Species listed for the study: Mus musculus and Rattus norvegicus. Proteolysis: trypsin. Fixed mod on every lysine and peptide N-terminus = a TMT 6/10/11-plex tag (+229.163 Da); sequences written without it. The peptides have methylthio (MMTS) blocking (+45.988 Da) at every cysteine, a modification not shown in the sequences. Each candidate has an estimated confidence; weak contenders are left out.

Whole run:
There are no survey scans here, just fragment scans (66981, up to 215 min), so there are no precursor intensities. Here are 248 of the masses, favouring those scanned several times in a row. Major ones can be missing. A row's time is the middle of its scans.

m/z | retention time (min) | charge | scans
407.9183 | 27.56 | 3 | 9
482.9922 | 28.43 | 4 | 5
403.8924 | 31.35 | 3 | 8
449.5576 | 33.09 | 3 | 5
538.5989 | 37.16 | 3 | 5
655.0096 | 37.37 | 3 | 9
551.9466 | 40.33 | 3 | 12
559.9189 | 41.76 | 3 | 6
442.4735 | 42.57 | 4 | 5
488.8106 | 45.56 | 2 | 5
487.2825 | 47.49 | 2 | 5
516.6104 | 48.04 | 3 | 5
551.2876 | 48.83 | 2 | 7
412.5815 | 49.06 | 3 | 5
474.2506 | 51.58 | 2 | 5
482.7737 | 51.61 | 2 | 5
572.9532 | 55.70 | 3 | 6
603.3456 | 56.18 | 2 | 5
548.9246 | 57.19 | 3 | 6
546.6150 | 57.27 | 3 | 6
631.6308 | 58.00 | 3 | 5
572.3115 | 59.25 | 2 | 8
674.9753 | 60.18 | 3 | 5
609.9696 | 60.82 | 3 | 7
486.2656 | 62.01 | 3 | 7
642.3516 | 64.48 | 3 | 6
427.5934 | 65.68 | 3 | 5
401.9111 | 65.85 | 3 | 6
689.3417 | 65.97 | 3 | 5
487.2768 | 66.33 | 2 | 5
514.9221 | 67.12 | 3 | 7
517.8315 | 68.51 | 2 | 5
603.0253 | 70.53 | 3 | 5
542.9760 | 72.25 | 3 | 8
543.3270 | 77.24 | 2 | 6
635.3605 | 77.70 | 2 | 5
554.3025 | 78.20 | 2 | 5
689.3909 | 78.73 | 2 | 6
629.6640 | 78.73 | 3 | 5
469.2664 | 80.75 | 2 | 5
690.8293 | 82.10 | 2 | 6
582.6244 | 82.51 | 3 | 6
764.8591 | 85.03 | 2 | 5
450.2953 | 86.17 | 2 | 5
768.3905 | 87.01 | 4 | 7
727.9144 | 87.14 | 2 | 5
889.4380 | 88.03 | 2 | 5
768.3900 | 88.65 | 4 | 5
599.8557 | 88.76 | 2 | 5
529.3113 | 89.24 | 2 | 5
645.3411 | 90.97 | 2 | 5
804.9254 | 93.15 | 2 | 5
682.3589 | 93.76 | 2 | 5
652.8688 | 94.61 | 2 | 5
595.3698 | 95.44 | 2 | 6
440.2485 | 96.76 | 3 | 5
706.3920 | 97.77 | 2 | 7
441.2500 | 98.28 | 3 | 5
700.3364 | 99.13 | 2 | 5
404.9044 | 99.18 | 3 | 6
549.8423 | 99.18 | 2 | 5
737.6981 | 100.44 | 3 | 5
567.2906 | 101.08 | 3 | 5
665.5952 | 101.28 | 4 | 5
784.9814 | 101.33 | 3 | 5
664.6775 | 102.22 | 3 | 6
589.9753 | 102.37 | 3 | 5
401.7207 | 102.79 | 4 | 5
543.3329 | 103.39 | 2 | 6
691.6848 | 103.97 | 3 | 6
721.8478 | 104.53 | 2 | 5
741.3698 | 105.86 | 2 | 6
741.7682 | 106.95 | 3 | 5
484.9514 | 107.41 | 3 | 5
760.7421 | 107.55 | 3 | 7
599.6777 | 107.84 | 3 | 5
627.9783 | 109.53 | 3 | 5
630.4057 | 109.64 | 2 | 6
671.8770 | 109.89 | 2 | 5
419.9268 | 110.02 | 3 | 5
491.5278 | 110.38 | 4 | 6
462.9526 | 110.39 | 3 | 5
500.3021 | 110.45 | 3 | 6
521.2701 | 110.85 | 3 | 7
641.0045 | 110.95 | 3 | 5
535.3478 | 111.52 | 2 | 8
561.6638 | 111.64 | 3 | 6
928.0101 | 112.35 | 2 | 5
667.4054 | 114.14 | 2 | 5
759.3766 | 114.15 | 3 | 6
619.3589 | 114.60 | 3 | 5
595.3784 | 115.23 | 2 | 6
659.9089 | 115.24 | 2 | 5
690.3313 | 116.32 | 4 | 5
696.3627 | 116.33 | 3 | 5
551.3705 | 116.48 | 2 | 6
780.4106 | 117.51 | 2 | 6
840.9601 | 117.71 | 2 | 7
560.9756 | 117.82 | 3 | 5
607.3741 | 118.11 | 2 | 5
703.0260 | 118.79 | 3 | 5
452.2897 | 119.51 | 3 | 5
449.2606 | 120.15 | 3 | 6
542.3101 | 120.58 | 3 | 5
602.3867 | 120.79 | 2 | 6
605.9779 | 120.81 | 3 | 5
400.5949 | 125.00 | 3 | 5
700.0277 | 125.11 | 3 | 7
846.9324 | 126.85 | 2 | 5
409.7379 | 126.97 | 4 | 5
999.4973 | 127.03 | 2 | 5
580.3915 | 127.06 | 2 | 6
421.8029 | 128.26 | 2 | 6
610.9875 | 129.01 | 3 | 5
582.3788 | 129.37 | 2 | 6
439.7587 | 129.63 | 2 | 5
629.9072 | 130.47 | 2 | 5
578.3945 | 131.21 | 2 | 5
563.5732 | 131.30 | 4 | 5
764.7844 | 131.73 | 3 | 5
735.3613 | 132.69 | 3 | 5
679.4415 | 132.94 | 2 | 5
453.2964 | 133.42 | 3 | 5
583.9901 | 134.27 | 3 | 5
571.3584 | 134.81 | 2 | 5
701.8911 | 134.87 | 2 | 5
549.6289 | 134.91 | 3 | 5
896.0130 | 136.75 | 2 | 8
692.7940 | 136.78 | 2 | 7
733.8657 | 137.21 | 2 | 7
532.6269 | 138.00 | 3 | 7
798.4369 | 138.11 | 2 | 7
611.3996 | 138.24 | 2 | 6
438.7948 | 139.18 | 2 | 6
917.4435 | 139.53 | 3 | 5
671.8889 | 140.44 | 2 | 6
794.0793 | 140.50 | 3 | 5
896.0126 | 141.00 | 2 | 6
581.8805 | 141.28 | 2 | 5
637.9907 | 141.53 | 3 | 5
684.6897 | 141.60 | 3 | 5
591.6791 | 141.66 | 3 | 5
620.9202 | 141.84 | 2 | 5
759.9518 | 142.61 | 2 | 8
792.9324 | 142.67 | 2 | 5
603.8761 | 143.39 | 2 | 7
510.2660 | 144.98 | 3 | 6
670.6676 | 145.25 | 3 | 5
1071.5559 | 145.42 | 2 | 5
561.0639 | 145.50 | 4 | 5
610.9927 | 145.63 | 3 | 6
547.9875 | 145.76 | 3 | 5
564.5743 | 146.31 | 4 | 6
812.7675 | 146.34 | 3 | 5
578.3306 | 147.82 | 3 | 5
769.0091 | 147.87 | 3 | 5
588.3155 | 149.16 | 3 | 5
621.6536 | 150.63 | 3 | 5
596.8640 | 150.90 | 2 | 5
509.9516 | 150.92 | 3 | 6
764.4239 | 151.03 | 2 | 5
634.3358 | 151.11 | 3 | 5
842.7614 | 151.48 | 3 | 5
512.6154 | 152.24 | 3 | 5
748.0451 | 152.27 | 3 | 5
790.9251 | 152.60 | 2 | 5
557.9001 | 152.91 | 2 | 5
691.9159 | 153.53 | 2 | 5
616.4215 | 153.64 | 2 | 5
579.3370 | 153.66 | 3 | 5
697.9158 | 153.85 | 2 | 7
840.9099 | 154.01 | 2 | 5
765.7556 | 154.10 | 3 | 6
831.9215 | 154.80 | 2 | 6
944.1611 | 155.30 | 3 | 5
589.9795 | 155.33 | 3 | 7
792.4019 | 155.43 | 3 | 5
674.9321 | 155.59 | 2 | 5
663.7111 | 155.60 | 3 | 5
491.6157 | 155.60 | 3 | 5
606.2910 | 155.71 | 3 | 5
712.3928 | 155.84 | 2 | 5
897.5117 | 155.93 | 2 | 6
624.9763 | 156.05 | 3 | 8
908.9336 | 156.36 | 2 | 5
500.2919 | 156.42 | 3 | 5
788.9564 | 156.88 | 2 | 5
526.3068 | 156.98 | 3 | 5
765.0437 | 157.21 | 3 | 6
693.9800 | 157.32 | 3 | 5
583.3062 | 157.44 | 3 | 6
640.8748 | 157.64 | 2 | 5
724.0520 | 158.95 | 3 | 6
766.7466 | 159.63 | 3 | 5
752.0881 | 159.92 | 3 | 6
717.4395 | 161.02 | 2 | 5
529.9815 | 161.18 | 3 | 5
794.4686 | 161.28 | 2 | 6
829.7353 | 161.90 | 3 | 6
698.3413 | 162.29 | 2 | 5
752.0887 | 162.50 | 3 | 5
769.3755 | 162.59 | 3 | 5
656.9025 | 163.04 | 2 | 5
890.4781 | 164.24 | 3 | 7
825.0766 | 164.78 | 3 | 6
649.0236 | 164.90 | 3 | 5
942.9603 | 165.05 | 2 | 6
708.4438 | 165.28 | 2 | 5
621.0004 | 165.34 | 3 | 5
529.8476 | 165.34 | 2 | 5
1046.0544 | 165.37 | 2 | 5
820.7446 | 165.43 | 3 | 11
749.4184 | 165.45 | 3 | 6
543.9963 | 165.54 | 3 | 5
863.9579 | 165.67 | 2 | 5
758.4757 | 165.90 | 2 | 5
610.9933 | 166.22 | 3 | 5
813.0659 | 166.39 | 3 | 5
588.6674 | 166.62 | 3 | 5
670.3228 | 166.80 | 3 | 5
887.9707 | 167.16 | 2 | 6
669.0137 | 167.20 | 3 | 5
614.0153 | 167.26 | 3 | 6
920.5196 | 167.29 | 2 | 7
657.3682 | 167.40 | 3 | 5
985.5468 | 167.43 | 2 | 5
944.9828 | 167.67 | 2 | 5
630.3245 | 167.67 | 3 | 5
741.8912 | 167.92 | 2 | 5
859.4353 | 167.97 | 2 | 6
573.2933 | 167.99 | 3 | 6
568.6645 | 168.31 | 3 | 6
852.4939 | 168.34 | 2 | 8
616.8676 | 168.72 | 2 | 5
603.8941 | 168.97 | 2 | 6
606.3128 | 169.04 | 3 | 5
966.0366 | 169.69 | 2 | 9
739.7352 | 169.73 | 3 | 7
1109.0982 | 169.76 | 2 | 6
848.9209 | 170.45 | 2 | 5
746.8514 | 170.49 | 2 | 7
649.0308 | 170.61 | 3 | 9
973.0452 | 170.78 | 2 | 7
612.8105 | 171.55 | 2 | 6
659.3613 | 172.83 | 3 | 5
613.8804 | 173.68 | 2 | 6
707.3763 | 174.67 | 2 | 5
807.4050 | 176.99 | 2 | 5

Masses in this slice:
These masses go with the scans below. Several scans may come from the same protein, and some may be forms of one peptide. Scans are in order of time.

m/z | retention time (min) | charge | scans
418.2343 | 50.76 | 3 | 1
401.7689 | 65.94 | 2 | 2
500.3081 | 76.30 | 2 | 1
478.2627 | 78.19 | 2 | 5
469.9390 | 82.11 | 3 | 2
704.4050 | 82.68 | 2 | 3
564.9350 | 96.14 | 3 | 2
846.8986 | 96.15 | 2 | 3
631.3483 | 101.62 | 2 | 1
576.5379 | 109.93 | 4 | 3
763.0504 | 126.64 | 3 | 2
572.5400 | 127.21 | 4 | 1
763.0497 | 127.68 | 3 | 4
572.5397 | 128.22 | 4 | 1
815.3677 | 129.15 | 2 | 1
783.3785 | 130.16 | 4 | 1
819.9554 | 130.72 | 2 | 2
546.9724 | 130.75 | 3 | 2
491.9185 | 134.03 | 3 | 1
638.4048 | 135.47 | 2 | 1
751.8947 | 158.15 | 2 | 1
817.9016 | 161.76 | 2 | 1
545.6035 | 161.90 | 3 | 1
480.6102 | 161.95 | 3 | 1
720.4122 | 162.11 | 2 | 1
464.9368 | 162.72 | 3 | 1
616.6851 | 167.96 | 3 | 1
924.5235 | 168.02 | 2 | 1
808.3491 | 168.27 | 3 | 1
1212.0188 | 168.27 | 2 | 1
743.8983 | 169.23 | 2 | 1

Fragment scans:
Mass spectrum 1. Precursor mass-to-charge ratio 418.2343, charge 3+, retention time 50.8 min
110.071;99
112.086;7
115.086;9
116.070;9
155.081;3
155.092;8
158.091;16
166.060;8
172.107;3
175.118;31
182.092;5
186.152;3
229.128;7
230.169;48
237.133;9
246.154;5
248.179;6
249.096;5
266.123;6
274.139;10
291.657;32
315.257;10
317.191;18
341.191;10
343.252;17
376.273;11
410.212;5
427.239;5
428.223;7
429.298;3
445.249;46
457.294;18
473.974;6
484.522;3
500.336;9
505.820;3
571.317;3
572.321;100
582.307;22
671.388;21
Sequence: LNDVHQAAR (prob. 0.99)
From: Endoplasmic reticulum protein SC65 (P3h4, Q64375, Rattus norvegicus)
Explained peaks:
- b3, 572.321
- Imm-H, 110.071
- intact tag, 230.169
- y4, 445.249
- y5++, 291.657
- y1, 175.118
- y5, 582.307
- b4, 671.388
- y3, 317.191
- b2, 457.294
- b1, 343.252
- y1-NH3, 158.091
- a1, 315.257
- y6++, 341.191
- int VH, 237.133
- y4-NH3, 428.223
- y2-NH3, 229.128
- Imm-R-NH3, 112.086
- int HQ, 266.123
- y2, 246.154
- y4-H2O, 427.239
- a2, 429.298

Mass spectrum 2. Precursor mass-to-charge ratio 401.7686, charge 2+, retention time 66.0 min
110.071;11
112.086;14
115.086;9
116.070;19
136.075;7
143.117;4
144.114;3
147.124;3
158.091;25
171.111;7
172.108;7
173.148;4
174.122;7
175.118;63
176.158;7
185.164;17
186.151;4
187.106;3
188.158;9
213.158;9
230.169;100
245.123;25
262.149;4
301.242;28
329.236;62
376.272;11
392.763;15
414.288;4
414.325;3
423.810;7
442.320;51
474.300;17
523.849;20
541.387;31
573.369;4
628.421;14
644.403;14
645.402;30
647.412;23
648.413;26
Sequence: unidentified

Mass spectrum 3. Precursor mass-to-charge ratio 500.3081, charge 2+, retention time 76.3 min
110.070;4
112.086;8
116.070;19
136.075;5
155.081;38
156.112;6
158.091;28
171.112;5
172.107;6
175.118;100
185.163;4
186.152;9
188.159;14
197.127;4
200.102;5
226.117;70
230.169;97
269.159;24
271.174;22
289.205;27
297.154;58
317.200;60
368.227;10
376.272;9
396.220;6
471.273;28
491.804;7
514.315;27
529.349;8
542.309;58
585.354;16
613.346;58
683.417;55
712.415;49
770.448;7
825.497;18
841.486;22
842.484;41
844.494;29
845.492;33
Sequence: SPGAAVLR (prob. 0.99)
From: Alpha-methylacyl-CoA racemase (Amacr, P70473, Rattus norvegicus)
Explained peaks:
- y1, 175.118
- intact tag, 230.169
- int PGA, 226.117
- b1, 317.200
- b5, 613.346
- b4, 542.309
- int PGAA, 297.154
- y7, 683.417
- b6, 712.415
- int PG, 155.081
- b3, 471.273
- y1-NH3, 158.091
- a1, 289.205
- a4, 514.315
- y2-NH3, 271.174
- b7, 825.497
- a5, 585.354
- Imm-R-NH3, 112.086
- int PGAAV, 396.220
- int GAA, 200.102
- int AV, 171.112

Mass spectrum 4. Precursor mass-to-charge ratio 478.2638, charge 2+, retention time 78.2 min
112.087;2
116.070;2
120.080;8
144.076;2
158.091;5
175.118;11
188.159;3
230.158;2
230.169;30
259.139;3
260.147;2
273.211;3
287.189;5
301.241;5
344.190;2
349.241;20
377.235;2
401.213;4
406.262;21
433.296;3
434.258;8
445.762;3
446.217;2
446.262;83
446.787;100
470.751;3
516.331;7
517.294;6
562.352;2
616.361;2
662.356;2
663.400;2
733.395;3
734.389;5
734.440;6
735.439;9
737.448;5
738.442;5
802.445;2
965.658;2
Sequence: unassigned

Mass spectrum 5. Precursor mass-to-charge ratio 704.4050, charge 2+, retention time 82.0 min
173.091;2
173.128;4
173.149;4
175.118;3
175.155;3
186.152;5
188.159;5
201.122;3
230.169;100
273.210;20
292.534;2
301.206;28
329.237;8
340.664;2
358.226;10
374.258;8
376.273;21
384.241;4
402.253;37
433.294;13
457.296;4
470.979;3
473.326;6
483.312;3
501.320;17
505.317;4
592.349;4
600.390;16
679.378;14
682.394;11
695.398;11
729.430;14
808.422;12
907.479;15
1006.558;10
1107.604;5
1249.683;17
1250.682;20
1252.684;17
Sequence: ATVVESSEK (prob. 0.99)
From: 14-3-3 protein gamma (Ywhag, P61983, Rattus norvegicus)
Explained peaks:
- intact tag, 230.169
- b2, 402.253
- b1, 301.206
- y1, 376.273
- a1, 273.210
- b3, 501.320
- b4, 600.390
- y4, 679.378
- b5, 729.430
- y5, 808.422
- precursor-H2O++, 695.398
- y7, 1006.558
- a2, 374.258
- a3, 473.326
- y8, 1107.604
- int TV-CO, 173.128
- y3, 592.349
- y2, 505.317
- b2-H2O, 384.241
- int TV, 201.122
- b3-H2O, 483.312

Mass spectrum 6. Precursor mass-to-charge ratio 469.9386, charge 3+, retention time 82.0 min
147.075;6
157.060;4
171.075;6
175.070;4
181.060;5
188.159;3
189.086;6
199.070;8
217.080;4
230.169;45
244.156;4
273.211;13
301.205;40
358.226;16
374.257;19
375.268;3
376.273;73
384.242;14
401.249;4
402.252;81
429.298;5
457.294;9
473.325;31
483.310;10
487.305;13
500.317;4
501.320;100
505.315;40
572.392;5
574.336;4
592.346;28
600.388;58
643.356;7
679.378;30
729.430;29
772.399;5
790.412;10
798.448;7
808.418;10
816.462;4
Same neutral mass as scan 5, at another charge and at about the same time. Recurring here: that scan's b3, b4, b5, y1, y2, y3, y4 and y5.
Sequence: ATVVESSEK (prob. 0.99)
From: 14-3-3 protein gamma (Ywhag, P61983, Rattus norvegicus)
Explained peaks:
- b3, 501.320
- b2, 402.252
- y1, 376.273
- b4, 600.388
- intact tag, 230.169
- b1, 301.205
- y2, 505.315
- a3, 473.325
- y4, 679.378
- b5, 729.430
- y3, 592.346
- a2, 374.257
- b2-H2O, 384.242
- a1, 273.211
- y2-H2O, 487.305
- y5, 808.418
- y5-H2O, 790.412
- b3-H2O, 483.310
- int ES-H2O, 199.070
- b6-H2O, 798.448
- int SS-CO, 147.075
- int ES-CO, 189.086
- a4, 572.392
- y2-H2O++, 244.156
- y3-H2O, 574.336
- int SS-H2O, 157.060
- int ES, 217.080
- int SS, 175.070
- b6, 816.462

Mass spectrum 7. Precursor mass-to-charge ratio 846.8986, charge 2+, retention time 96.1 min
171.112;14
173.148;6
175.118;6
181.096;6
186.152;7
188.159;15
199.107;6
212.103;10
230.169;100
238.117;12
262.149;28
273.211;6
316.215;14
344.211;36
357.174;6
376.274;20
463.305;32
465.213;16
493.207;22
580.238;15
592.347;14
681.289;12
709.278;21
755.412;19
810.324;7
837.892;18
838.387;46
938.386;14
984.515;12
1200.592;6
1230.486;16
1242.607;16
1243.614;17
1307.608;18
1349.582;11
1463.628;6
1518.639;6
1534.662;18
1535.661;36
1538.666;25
Sequence: NCSETQYESK (prob. 0.99)
From: 14-3-3 protein gamma (Ywhag, P61983, Rattus norvegicus)
Explained peaks:
- intact tag, 230.169
- precursor-NH3++, 838.387
- b1, 344.211
- y2, 463.305
- b2, 493.207
- b4, 709.278
- y1, 376.274
- y4, 755.412
- precursor-H2O++, 837.892
- a2, 465.213
- b8, 1230.486
- b3, 580.238
- y3, 592.347
- b6, 938.386
- a1, 316.215
- y6, 984.515
- a4, 681.289
- y9, 1349.582
- b5, 810.324
- y8, 1200.592

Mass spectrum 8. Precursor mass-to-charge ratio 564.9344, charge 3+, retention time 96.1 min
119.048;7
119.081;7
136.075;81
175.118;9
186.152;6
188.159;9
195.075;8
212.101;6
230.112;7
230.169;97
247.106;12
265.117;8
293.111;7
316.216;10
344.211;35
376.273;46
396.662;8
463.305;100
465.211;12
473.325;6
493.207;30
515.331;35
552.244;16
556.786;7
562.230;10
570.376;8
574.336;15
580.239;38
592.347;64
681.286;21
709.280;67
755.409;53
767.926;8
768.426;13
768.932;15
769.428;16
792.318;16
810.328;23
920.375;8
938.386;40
Same neutral mass as scan 7, at another charge and at about the same time. The peaks in common include that scan's b3, b4, b5, b6, y1, y2, y3 and y4.
Sequence: NCSETQYESK (prob. 0.99)
From: 14-3-3 protein gamma (Ywhag, P61983, Rattus norvegicus)
Explained peaks:
- y2, 463.305
- intact tag, 230.169
- Imm-Y, 136.075
- b4, 709.280
- y3, 592.347
- y4, 755.409
- y1, 376.273
- b6, 938.386
- b3, 580.239
- b1, 344.211
- b2, 493.207
- b5, 810.328
- a4, 681.286
- b5-H2O, 792.318
- a3, 552.244
- y3-H2O, 574.336
- a2, 465.211
- a1, 316.216
- b3-H2O, 562.230
- int YE-CO, 265.117
- b6-H2O, 920.375
- int TQ, 230.112
- int YE, 293.111
- int TQ-H2O, 212.101

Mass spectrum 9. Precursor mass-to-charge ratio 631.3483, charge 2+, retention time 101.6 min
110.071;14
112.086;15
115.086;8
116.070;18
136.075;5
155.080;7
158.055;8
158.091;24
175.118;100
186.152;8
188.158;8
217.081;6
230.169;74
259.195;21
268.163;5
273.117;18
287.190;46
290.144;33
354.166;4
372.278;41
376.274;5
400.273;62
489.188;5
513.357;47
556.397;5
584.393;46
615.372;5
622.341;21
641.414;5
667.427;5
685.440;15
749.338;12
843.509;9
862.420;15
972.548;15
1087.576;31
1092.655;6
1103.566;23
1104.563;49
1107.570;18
Sequence: GLLATASEDR (prob. 0.99)
From: tRNA (34-2'-O)-methyltransferase regulator WDR6 (Wdr6, Q5XFW6, Rattus norvegicus)
Explained peaks:
- y1, 175.118
- intact tag, 230.169
- b2, 400.273
- b3, 513.357
- b4, 584.393
- b1, 287.190
- a2, 372.278
- y2, 290.144
- b9, 1087.576
- y1-NH3, 158.091
- a1, 259.195
- precursor-H2O++, 622.341
- y2-NH3, 273.117
- b8, 972.548
- b5, 685.440
- Imm-R-NH3, 112.086
- y8, 862.420
- y7, 749.338
- b7, 843.509
- int SE, 217.081
- a4, 556.397
- b5-H2O, 667.427
- y4-NH3, 489.188

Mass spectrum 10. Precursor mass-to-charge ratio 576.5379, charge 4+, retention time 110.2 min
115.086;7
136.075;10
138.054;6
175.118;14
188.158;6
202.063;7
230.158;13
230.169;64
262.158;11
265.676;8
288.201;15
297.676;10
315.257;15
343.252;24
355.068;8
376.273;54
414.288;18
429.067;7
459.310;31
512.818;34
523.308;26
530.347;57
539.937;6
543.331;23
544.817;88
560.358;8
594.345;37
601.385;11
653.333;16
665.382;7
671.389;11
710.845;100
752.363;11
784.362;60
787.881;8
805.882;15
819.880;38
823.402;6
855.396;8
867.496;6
Sequence: LAEQAERYDDM[Oxidation]AAAM[Oxidation]K (prob. 0.99)
From: 14-3-3 protein gamma (Ywhag, P61983, Rattus norvegicus) (or a close relative)
Explained peaks:
- b10++, 710.845
- intact tag, 230.169
- b11++, 784.362
- y3-CH4SO, 530.347
- y1, 376.273
- b12++, 819.880
- y3, 594.345
- y2-CH4SO, 459.310
- y2, 523.308
- b1, 343.252
- b3, 543.331
- b2, 414.288
- b9++, 653.333
- a1, 315.257
- y2-CH4SO++, 230.158
- y4-CH4SO, 601.385
- b4, 671.389
- y2++, 262.158
- y3++, 297.676
- Imm-Y, 136.075
- b13++, 855.396
- y3-CH4SO++, 265.676
- y4, 665.382

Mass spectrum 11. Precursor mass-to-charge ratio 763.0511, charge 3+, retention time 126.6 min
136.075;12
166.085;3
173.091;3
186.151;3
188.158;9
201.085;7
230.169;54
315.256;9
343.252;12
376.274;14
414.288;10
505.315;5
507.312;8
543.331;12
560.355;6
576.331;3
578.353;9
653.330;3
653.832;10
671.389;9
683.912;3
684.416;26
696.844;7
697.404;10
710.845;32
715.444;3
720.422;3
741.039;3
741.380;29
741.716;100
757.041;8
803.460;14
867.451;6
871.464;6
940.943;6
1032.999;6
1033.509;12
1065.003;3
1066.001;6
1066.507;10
Compared with scan 10, this peptide measures about 15.99 Da lighter. Shared peaks include that scan's b1, b2, b3, b4, b9++, b10++ and y1. Shifted by that mass: that scan's y2 to 507.312, y3 to 578.353.
Sequence: LAEQAERYDDM[Oxidation]AAAMK (prob. 0.90) or LAEQAERYDDMASAMK (prob. 0.10)
The fragments do not clearly separate these candidates.
From: 14-3-3 protein gamma (Ywhag, P61983, Rattus norvegicus) (or a close relative)
Explained peaks (top candidate):
- precursor-CH4SO+++, 741.716
- intact tag, 230.169
- b10++, 710.845
- y6-CH4SO, 803.460
- y1, 376.274
- Imm-Y, 136.075
- y8-CH4SO, 1033.509
- b3, 543.331
- b1, 343.252
- b2, 414.288
- y3, 578.353
- b4, 671.389
- a1, 315.256
- y2, 507.312
- precursor-H2O+++, 757.041
- y6, 867.451
- b6, 871.464
- y5, 720.422
- b9++, 653.330

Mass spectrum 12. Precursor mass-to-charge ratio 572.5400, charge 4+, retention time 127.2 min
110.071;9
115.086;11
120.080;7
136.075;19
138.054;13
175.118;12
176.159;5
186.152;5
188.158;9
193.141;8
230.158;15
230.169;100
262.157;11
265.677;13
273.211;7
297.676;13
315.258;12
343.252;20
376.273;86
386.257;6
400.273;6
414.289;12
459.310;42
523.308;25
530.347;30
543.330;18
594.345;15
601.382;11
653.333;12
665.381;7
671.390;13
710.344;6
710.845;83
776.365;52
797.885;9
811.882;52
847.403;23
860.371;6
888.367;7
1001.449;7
The same neutral mass as scan 11, in a different charge state. A modification may sit on another residue here, which would move the fragments between the two sites. The peaks in common include scan 11's b1, b2, b3, b4, b9++, b10++ and y1.
Sequence: LAEQAERYDDMAAAM[Oxidation]K (prob. 0.99)
From: 14-3-3 protein gamma (Ywhag, P61983, Rattus norvegicus) (or a close relative)
Explained peaks:
- intact tag, 230.169
- y1, 376.273
- b10++, 710.845
- b11++, 776.365
- b12++, 811.882
- y2-CH4SO, 459.310
- y3-CH4SO, 530.347
- y2, 523.308
- b13++, 847.403
- b1, 343.252
- Imm-Y, 136.075
- b3, 543.330
- y3, 594.345
- y2-CH4SO++, 230.158
- y3-CH4SO++, 265.677
- y3++, 297.676
- b4, 671.390
- b2, 414.289
- b9++, 653.333
- a1, 315.258
- y2++, 262.157
- y4-CH4SO, 601.382
- y4, 665.381

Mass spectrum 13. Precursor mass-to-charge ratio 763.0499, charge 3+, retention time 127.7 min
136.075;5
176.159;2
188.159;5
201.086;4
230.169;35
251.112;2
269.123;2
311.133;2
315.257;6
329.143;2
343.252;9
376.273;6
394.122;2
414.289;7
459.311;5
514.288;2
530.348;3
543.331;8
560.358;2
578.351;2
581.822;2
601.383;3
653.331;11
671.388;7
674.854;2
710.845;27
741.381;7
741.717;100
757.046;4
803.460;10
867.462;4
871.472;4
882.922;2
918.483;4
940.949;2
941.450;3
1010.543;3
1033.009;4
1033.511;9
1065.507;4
Sequence: LAEQAERYDDMASAMK (prob. 0.65) or LAEQAERYDDM[Oxidation]AAAMK (prob. 0.15) or LAEQAERYDDMAAAM[Oxidation]K (prob. 0.10)
From: 14-3-3 protein eta (Ywhah, P68511, Rattus norvegicus), if the peptide is right
Explained peaks (top candidate):
- intact tag, 230.169
- b10++, 710.845
- b9++, 653.331
- b1, 343.252
- b3, 543.331
- b4, 671.388
- b2, 414.289
- a1, 315.257
- y1, 376.273
- Imm-Y, 136.075
- y6, 867.462
- b6, 871.472
- precursor-H2O+++, 757.046
- b7-NH3, 1010.543
- b7++, 514.288
- int AEQ, 329.143
- int AEQ-H2O, 311.133
- int YDD, 394.122
- y3, 578.351

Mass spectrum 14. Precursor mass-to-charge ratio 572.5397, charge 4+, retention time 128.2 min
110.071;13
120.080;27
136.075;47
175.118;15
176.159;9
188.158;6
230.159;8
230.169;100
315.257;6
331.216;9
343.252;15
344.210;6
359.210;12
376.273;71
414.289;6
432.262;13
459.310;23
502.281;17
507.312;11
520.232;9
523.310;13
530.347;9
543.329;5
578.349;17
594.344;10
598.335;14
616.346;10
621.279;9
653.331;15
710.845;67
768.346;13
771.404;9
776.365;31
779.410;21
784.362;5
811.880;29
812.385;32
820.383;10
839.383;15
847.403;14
The same precursor as scan 12. Recurring here: that scan's b9++, b10++, b11++, b12++, b13++, y1, y2 and y3.
Sequence: LAEQAERYDDMAAAM[Oxidation]K (prob. 0.70) or LAEQAERYDDMASAMK (prob. 0.25)
The fragments do not clearly separate these candidates.
From: 14-3-3 protein gamma (Ywhag, P61983, Rattus norvegicus) (or a close relative), if the peptide is right
Explained peaks (top candidate):
- intact tag, 230.169
- y1, 376.273
- b10++, 710.845
- Imm-Y, 136.075
- b12++ M+1, 812.385
- b11++, 776.365
- b12++, 811.880
- y2-CH4SO, 459.310
- b1, 343.252
- b9++, 653.331
- b13++, 847.403
- y2, 523.310
- y3, 594.344
- y3-CH4SO, 530.347
- b2, 414.289
- a1, 315.257
- b3, 543.329

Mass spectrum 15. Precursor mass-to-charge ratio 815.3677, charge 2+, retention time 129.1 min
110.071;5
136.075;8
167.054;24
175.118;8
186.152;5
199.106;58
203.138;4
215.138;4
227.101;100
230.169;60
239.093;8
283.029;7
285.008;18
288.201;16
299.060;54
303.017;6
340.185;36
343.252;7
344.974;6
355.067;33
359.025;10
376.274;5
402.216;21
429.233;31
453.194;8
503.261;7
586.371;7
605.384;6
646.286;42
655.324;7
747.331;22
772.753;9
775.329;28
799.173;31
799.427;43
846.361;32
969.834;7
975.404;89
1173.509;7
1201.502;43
Sequence: GDEDEAEPEPELA (prob. 0.99)
From: Endoplasmic reticulum protein SC65 (P3h4, Q64375, Rattus norvegicus)
Explained peaks:
- b7, 975.404
- intact tag, 230.169
- b9, 1201.502
- b4, 646.286
- int PEL, 340.185
- b6, 846.361
- y4, 429.233
- b5, 775.329
- a5, 747.331
- b2, 402.216
- int EPEP, 453.194
- a9, 1173.509
- a3, 503.261
- y6, 655.324
- y2, 203.138

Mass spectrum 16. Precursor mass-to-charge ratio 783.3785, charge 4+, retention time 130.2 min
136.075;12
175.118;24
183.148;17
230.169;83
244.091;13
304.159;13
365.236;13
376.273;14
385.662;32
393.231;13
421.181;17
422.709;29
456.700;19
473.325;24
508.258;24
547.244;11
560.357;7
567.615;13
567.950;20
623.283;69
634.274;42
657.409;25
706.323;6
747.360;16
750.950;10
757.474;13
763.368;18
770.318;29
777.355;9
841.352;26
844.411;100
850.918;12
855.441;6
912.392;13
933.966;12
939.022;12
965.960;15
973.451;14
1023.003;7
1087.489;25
Sequence: YDDM[Oxidation]AAAM[Oxidation]KNVTELNEPLSNEER (prob. 0.99)
From: 14-3-3 protein gamma (Ywhag, P61983, Rattus norvegicus)
Explained peaks:
- y7, 844.411
- intact tag, 230.169
- b3, 623.283
- y5, 634.274
- b4, 770.318
- y7++, 422.709
- b5, 841.352
- y9, 1087.489
- y1, 175.118
- b2, 508.258
- y6, 747.360
- b13++, 965.960
- y8, 973.451
- b1, 393.231
- y2, 304.159
- a1, 365.236
- b6, 912.392
- int NE, 244.091
- Imm-Y, 136.075
- b11++, 850.918
- y4, 547.244
- b5-CH4SO, 777.355
- b4-CH4SO, 706.323

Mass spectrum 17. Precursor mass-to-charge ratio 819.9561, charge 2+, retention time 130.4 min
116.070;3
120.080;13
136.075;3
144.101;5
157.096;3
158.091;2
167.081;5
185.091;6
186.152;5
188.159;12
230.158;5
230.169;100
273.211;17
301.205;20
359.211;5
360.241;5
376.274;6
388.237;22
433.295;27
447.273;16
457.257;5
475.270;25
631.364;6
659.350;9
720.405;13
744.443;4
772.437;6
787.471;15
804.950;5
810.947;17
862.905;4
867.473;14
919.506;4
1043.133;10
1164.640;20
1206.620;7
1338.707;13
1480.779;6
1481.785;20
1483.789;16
Sequence: ASSPSLFSAEGK (prob. 0.99)
From: SH3 domain-containing kinase-binding protein 1 (Sh3kbp1, Q925Q9, Rattus norvegicus)
Explained peaks:
- intact tag, 230.169
- y2, 433.295
- b3, 475.270
- b2, 388.237
- b1, 301.205
- y9, 1164.640
- a1, 273.211
- precursor-H2O++, 810.947
- a3, 447.273
- y6, 867.473
- y11, 1338.707
- y5, 720.405
- Imm-F, 120.080
- b5, 659.350
- b10, 1206.620
- y1, 376.274
- int SP, 185.091
- b6, 772.437
- int SP-H2O, 167.081
- a2, 360.241
- b3-H2O, 457.257
- b7, 919.506
- a6, 744.443
- int SP-CO, 157.096

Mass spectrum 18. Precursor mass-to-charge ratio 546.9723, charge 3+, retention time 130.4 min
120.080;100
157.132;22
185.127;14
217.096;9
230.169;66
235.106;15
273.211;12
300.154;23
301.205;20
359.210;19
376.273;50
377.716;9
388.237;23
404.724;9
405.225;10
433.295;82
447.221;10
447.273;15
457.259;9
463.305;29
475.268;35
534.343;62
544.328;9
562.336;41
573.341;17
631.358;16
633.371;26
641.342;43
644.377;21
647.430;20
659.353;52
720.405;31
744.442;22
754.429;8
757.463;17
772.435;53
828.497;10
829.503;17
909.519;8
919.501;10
The same neutral mass as scan 17, at another charge and at about the same time. Recurring here: scan 17's b2, b3, b5, b6, b7, y1, y2 and y5.
Sequence: ASSPSLFSAEGK (prob. 0.99)
From: SH3 domain-containing kinase-binding protein 1 (Sh3kbp1, Q925Q9, Rattus norvegicus)
Explained peaks:
- Imm-F, 120.080
- y2, 433.295
- intact tag, 230.169
- b6, 772.435
- b5, 659.353
- y1, 376.273
- b5-H2O, 641.342
- y3, 562.336
- b3, 475.268
- y5, 720.405
- y4, 633.371
- b2, 388.237
- a6, 744.442
- b1, 301.205
- a5, 631.358
- int FS, 235.106
- a3, 447.273
- a1, 273.211
- b7, 919.501
- b3-H2O, 457.259
- int FS-H2O, 217.096
- y3-H2O, 544.328
- b6-H2O, 754.429
Looks chimeric with: EITALAPSTM[Oxidation]K (3+, m/z 545.98): b3 573.341, b4 644.377, b5 757.463, b6 828.497

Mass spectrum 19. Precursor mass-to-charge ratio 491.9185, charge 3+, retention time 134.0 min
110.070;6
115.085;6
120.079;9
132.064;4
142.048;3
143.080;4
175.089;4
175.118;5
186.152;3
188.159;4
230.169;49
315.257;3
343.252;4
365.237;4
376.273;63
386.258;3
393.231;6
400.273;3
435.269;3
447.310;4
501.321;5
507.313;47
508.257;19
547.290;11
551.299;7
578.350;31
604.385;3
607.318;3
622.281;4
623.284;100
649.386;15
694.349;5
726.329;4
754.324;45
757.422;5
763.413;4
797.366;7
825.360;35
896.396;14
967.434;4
Compared with scan 11, this peptide measures about 813.40 Da lighter. Shared peaks include scan 11's y1, y2 and y3.
Sequence: YDDMAAAMK (prob. 0.99)
From: 14-3-3 protein gamma (Ywhag, P61983, Rattus norvegicus) (or a close relative)
Explained peaks:
- b3, 623.284
- y1, 376.273
- intact tag, 230.169
- y2, 507.313
- b4, 754.324
- b5, 825.360
- y3, 578.350
- b2, 508.257
- y4, 649.386
- b6, 896.396
- a5, 797.366
- b1, 393.231
- int AA-CO, 115.085
- b7, 967.434
- a1, 365.237
- int AA, 143.080
- a4, 726.329

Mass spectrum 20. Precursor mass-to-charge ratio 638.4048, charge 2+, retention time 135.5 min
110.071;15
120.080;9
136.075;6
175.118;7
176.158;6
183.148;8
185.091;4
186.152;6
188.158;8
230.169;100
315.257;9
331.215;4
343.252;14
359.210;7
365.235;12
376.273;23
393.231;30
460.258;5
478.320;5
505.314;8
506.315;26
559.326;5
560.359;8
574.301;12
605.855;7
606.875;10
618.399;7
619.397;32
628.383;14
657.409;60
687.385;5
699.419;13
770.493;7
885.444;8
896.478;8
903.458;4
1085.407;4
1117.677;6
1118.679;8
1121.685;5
Sequence: YLLPPSK (prob. 0.99)
From: tRNA (34-2'-O)-methyltransferase regulator WDR6 (Wdr6, Q5XFW6, Rattus norvegicus)
Explained peaks:
- intact tag, 230.169
- y4, 657.409
- b3, 619.397
- b1, 393.231
- b2, 506.315
- y1, 376.273
- a1, 365.235
- y3, 560.359
- y5, 770.493
- Imm-Y, 136.075
- a2, 478.320

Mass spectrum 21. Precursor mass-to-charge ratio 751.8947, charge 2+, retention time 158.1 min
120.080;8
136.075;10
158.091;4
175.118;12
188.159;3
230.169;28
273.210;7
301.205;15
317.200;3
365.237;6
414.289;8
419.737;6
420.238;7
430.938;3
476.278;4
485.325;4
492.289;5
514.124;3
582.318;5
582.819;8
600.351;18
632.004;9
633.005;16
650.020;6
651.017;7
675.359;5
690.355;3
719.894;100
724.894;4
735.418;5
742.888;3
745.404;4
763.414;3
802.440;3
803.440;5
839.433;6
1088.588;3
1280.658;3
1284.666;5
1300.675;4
Sequence: ALADYM[Oxidation]TVFAR (prob. 0.99)
From: Endoplasmic reticulum protein SC65 (P3h4, Q64375, Rattus norvegicus)
Explained peaks:
- precursor-CH4SO++, 719.894
- intact tag, 230.169
- b4, 600.351
- b1, 301.205
- y1, 175.118
- Imm-Y, 136.075
- Imm-F, 120.080
- b2, 414.289
- a1, 273.210
- y7-CH4SO, 839.433
- a5, 735.418
- y4, 492.289
- y1-NH3, 158.091
- b5-H2O, 745.404
- b3, 485.325
- precursor-H2O++, 742.888
- b5, 763.414

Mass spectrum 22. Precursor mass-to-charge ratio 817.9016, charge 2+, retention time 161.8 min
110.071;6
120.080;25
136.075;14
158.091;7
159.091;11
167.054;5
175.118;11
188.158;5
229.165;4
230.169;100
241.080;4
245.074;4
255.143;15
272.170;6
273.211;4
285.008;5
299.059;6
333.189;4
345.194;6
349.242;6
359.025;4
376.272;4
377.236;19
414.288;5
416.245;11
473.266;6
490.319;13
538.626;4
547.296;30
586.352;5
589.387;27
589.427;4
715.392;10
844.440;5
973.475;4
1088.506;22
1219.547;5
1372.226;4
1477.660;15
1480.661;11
Sequence: WGLEEEDFQPR (prob. 0.99)
From: Endoplasmic reticulum protein SC65 (P3h4, Q64375, Rattus norvegicus)
Explained peaks:
- intact tag, 230.169
- y4, 547.296
- Imm-F, 120.080
- b7, 1088.506
- y2-NH3, 255.143
- b1, 416.245
- Imm-W, 159.091
- y1, 175.118
- b4, 715.392
- y1-NH3, 158.091
- b2, 473.266
- y2, 272.170
- b3, 586.352
- y10, 1219.547
- b5, 844.440
- b6, 973.475

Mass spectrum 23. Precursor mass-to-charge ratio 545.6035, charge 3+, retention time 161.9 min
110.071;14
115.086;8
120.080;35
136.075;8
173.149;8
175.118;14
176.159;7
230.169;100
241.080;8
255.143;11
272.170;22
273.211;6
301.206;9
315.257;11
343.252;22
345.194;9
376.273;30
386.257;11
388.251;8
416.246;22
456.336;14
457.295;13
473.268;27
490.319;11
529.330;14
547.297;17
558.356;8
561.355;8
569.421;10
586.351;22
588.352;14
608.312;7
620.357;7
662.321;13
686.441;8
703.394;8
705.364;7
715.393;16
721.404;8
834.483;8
Same neutral mass as scan 22, at another charge and at about the same time. The peaks in common include that scan's b1, b2, b3, b4, y1, y2 and y4.
Sequence: WGLEEEDFQPR (prob. 0.99)
From: Endoplasmic reticulum protein SC65 (P3h4, Q64375, Rattus norvegicus)
Explained peaks:
- intact tag, 230.169
- Imm-F, 120.080
- b2, 473.268
- b1, 416.246
- y2, 272.170
- b3, 586.351
- y4, 547.297
- b4, 715.393
- y1, 175.118
- y5, 662.321
- y2-NH3, 255.143
- a3, 558.356
- a1, 388.251

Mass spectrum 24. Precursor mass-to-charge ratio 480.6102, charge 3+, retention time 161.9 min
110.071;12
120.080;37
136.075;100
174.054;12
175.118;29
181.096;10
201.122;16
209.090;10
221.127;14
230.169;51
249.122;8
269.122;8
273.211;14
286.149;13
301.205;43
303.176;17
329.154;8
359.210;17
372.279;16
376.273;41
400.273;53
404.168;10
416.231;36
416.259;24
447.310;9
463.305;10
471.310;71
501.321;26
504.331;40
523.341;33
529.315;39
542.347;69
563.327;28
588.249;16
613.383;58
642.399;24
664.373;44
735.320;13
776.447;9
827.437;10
Sequence: AVAAAYTFLQR (prob. 0.99)
From: Endoplasmic reticulum protein SC65 (P3h4, Q64375, Rattus norvegicus)
Explained peaks:
- Imm-Y, 136.075
- b3, 471.310
- b4, 542.347
- b5, 613.383
- b2, 400.273
- intact tag, 230.169
- y5, 664.373
- b1, 301.205
- Imm-F, 120.080
- y1, 175.118
- y4, 563.327
- y3, 416.259
- y2, 303.176
- a2, 372.279
- a1, 273.211
- int TF-CO, 221.127
- y2-NH3, 286.149
- y6, 827.437
- b6, 776.447
- int TF, 249.122

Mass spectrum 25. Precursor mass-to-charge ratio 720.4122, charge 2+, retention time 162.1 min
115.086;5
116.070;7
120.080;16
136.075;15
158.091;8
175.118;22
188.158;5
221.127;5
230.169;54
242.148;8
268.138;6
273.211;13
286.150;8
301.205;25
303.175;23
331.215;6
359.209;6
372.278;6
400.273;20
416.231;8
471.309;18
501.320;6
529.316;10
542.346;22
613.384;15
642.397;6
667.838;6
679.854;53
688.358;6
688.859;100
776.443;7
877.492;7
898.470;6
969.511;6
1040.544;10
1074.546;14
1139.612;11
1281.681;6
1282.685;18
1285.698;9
The same neutral mass as scan 24, in a different charge state and at about the same time. The peaks in common include that scan's b1, b2, b3, b4, b5, b6, y1 and y2.
Sequence: AVAAAYTFLQR (prob. 0.99)
From: Endoplasmic reticulum protein SC65 (P3h4, Q64375, Rattus norvegicus)
Explained peaks:
- intact tag, 230.169
- b1, 301.205
- y2, 303.175
- b4, 542.346
- y1, 175.118
- b2, 400.273
- b3, 471.309
- Imm-F, 120.080
- Imm-Y, 136.075
- b5, 613.384
- a1, 273.211
- y10, 1139.612
- y9, 1040.544
- y2-NH3, 286.150
- int LQ, 242.148
- y1-NH3, 158.091
- b7, 877.492
- b6, 776.443
- y7, 898.470
- a2, 372.278
- y8, 969.511

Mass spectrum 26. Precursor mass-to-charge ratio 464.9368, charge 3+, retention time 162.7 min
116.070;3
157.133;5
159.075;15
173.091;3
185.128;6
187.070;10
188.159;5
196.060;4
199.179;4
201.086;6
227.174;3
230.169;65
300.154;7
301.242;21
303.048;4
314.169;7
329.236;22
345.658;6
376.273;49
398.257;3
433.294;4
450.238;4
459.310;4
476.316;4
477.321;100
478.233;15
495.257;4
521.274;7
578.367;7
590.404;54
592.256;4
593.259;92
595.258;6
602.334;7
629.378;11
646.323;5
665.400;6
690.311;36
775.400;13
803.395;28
Sequence: VCPDLLTK (prob. 0.99)
From: Nucleolar pre-ribosomal-associated protein 1 (Urb1, Q571H0, Mus musculus)
Explained peaks:
- y2, 477.321
- intact tag, 230.169
- y3, 590.404
- y1, 376.273
- b4, 690.311
- b5, 803.395
- b1, 329.236
- a1, 301.242
- b2, 478.233
- a5, 775.400
- a2, 450.238
- y2-H2O, 459.310
- int LL-CO, 199.179
- int LL, 227.174

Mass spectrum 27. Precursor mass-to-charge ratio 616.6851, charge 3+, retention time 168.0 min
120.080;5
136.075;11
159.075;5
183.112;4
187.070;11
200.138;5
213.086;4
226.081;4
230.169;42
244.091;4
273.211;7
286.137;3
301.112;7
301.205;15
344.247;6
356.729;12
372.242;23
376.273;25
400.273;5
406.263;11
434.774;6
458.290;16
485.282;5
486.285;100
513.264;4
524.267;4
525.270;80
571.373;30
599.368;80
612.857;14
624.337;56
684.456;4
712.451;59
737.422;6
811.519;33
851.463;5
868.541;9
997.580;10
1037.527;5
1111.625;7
Sequence: AANILVGENLVCK (prob. 0.99)
From: Tyrosine-protein kinase Yes (Yes1, F1LM93, Rattus norvegicus) (or a close relative)
Explained peaks:
- b3, 486.285
- b4, 599.368
- y2, 525.270
- b5, 712.451
- y3, 624.337
- intact tag, 230.169
- b6, 811.519
- a4, 571.373
- y1, 376.273
- b2, 372.242
- a3, 458.290
- b1, 301.205
- int GE, 187.070
- b8, 997.580
- b7, 868.541
- b9, 1111.625
- a1, 273.211
- int GEN, 301.112
- a2, 344.247
- y4, 737.422
- y5, 851.463
- int GE-CO, 159.075
- y7, 1037.527
- a5, 684.456
- int EN-H2O, 226.081
- int EN, 244.091
- int VGE, 286.137

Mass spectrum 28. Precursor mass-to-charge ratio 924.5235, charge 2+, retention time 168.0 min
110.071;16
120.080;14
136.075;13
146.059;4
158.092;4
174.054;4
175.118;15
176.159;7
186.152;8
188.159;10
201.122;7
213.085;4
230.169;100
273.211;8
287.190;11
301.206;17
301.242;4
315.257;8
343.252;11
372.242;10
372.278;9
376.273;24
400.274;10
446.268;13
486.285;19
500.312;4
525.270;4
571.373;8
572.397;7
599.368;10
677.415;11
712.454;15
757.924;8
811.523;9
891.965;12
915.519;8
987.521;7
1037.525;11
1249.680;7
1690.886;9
Same neutral mass as scan 27, at another charge and at about the same time. The peaks in common include that scan's b2, b3, b4, b5, b6, y1, y2 and y7.
Sequence: AANILVGENLVCK (prob. 0.99)
From: Tyrosine-protein kinase Yes (Yes1, F1LM93, Rattus norvegicus) (or a close relative)
Explained peaks:
- intact tag, 230.169
- y1, 376.273
- b3, 486.285
- b1, 301.206
- b5, 712.454
- y7, 1037.525
- b4, 599.368
- b2, 372.242
- b6, 811.523
- a1, 273.211
- precursor-H2O++, 915.519
- a4, 571.373
- y9, 1249.680
- y2, 525.270

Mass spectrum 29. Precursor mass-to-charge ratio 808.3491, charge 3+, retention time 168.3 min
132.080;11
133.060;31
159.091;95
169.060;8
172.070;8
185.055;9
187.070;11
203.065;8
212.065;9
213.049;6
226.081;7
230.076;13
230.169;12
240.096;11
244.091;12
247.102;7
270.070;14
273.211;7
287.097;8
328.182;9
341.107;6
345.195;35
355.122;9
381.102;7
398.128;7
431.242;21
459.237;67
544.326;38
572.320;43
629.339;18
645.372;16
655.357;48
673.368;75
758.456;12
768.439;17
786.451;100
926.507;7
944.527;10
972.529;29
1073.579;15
Sequence: DNLTLWTSDQQDDDGGEGNN (prob. 0.90)
From: 14-3-3 protein gamma (Ywhag, P61983, Rattus norvegicus)
Explained peaks:
- b5, 786.451
- Imm-W, 159.091
- b4, 673.368
- b2, 459.237
- b4-H2O, 655.357
- b3, 572.320
- a3, 544.326
- b1, 345.195
- y1, 133.060
- b6, 972.529
- a2, 431.242
- b5-H2O, 768.439
- a4, 645.372
- b7, 1073.579
- y2-NH3, 230.076
- intact tag, 230.169
- int DQ, 244.091
- a5, 758.456
- int GE, 187.070
- int SD-H2O, 185.055
- int GE-H2O, 169.060
- y3-NH3, 287.097
- int GN, 172.070
- int SD, 203.065
- y2, 247.102

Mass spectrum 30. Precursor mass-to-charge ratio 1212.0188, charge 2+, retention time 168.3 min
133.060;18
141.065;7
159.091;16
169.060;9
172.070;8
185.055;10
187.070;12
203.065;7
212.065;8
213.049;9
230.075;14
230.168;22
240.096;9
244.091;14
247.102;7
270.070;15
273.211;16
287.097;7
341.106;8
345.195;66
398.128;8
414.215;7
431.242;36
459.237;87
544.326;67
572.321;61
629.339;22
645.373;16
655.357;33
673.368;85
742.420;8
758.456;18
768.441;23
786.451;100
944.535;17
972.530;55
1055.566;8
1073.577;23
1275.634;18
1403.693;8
Same neutral mass as scan 29, at another charge and at about the same time. Shared peaks include that scan's b2, b3, b4, b5, b6, b7, y1 and y2.
Sequence: DNLTLWTSDQQDDDGGEGNN (prob. 0.99)
From: 14-3-3 protein gamma (Ywhag, P61983, Rattus norvegicus)
Explained peaks:
- b5, 786.451
- b2, 459.237
- b4, 673.368
- a3, 544.326
- b1, 345.195
- b3, 572.321
- b6, 972.530
- a2, 431.242
- b4-H2O, 655.357
- b5-H2O, 768.441
- b7, 1073.577
- intact tag, 230.168
- y1, 133.060
- b9, 1275.634
- a5, 758.456
- a6, 944.535
- Imm-W, 159.091
- a4, 645.373
- int DQ, 244.091
- y2-NH3, 230.075
- int GE, 187.070
- int SD-H2O, 185.055
- int GE-H2O, 169.060
- int GN, 172.070
- b10, 1403.693
- b7-H2O, 1055.566
- int SD, 203.065
- y3-NH3, 287.097
- y2, 247.102

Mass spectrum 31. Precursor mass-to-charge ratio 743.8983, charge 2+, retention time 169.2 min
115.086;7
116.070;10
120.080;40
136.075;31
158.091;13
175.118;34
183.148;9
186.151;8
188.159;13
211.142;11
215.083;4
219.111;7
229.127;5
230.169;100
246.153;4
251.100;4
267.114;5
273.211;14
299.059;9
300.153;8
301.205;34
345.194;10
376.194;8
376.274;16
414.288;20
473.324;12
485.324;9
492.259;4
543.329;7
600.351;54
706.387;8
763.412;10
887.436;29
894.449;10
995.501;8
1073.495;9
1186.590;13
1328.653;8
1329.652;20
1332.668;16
Relative to scan 21, the neutral mass is about 15.99 Da lighter. Recurring here: that scan's b1, b2, b3, b4, b5 and y1.
Sequence: ALADYMTVFAR (prob. 0.99)
From: Endoplasmic reticulum protein SC65 (P3h4, Q64375, Rattus norvegicus)
Explained peaks:
- intact tag, 230.169
- b4, 600.351
- Imm-F, 120.080
- b1, 301.205
- y1, 175.118
- Imm-Y, 136.075
- y7, 887.436
- b2, 414.288
- a1, 273.211
- y10, 1186.590
- y1-NH3, 158.091
- b5, 763.412
- b6, 894.449
- y9, 1073.495
- b3, 485.324
- y3-NH3, 376.194
- b7, 995.501
- int LAD, 300.153
- int FA, 219.111
- y2-NH3, 229.127
- y2, 246.153

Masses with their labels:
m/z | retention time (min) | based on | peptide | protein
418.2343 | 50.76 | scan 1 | LNDVHQAAR | P3h4
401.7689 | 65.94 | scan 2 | unassigned | -
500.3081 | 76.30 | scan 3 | SPGAAVLR | Amacr
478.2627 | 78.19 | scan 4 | unassigned | -
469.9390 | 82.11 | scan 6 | ATVVESSEK | Ywhag
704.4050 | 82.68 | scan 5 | ATVVESSEK | Ywhag
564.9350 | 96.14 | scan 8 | NCSETQYESK | Ywhag
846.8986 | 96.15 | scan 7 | NCSETQYESK | Ywhag
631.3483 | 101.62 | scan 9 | GLLATASEDR | Wdr6
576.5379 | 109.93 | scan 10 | LAEQAERYDDM[Oxidation]AAAM[Oxidation]K | Ywhag (or a close relative)
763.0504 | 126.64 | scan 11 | LAEQAERYDDM[Oxidation]AAAMK | Ywhag (or a close relative)
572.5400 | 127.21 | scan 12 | LAEQAERYDDMAAAM[Oxidation]K | Ywhag (or a close relative)
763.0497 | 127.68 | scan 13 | LAEQAERYDDMASAMK (uncertain) | Ywhah, if the peptide is right
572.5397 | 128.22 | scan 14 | LAEQAERYDDMAAAM[Oxidation]K (uncertain) | Ywhag (or a close relative), if the peptide is right
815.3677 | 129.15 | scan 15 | GDEDEAEPEPELA | P3h4
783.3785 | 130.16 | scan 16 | YDDM[Oxidation]AAAM[Oxidation]KNVTELNEPLSNEER | Ywhag
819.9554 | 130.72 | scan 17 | ASSPSLFSAEGK | Sh3kbp1
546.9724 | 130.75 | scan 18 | ASSPSLFSAEGK | Sh3kbp1
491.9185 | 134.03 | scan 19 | YDDMAAAMK | Ywhag (or a close relative)
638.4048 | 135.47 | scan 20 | YLLPPSK | Wdr6
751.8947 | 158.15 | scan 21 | ALADYM[Oxidation]TVFAR | P3h4
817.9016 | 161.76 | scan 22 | WGLEEEDFQPR | P3h4
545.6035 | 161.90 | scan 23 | WGLEEEDFQPR | P3h4
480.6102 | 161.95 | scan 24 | AVAAAYTFLQR | P3h4
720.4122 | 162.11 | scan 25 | AVAAAYTFLQR | P3h4
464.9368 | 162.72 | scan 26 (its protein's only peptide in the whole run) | VCPDLLTK | Urb1 (rests on one peptide)
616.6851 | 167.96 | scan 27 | AANILVGENLVCK | Yes1 (or a close relative)
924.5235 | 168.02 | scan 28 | AANILVGENLVCK | Yes1 (or a close relative)
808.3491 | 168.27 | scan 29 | DNLTLWTSDQQDDDGGEGNN | Ywhag
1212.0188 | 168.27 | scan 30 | DNLTLWTSDQQDDDGGEGNN | Ywhag
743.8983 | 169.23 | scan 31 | ALADYMTVFAR | P3h4

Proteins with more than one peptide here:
- Scans 1, 15, 21, 22, 23, 24, 25 and 31: 5 peptides of Endoplasmic reticulum protein SC65 (P3h4, Q64375, Rattus norvegicus). These scans cover residues 167-177, 236-246, 312-320, 349-359 and 431-443 of its 443 residues.
- Scans 5, 6, 7, 8, 10, 11, 12, 16, 19, 29 and 30: 6 peptides of 14-3-3 protein gamma (Ywhag, P61983, Rattus norvegicus). These scans cover residues 13-42, 111-120, 144-152 and 228-247 of its 247 residues. 2 of the peptides could also come from a close relative. Scan 14 may belong here too.
- Scans 9 and 20: 2 peptides of tRNA (34-2'-O)-methyltransferase regulator WDR6 (Wdr6, Q5XFW6, Rattus norvegicus). These scans cover residues 222-231 and 484-490 of its 1125 residues.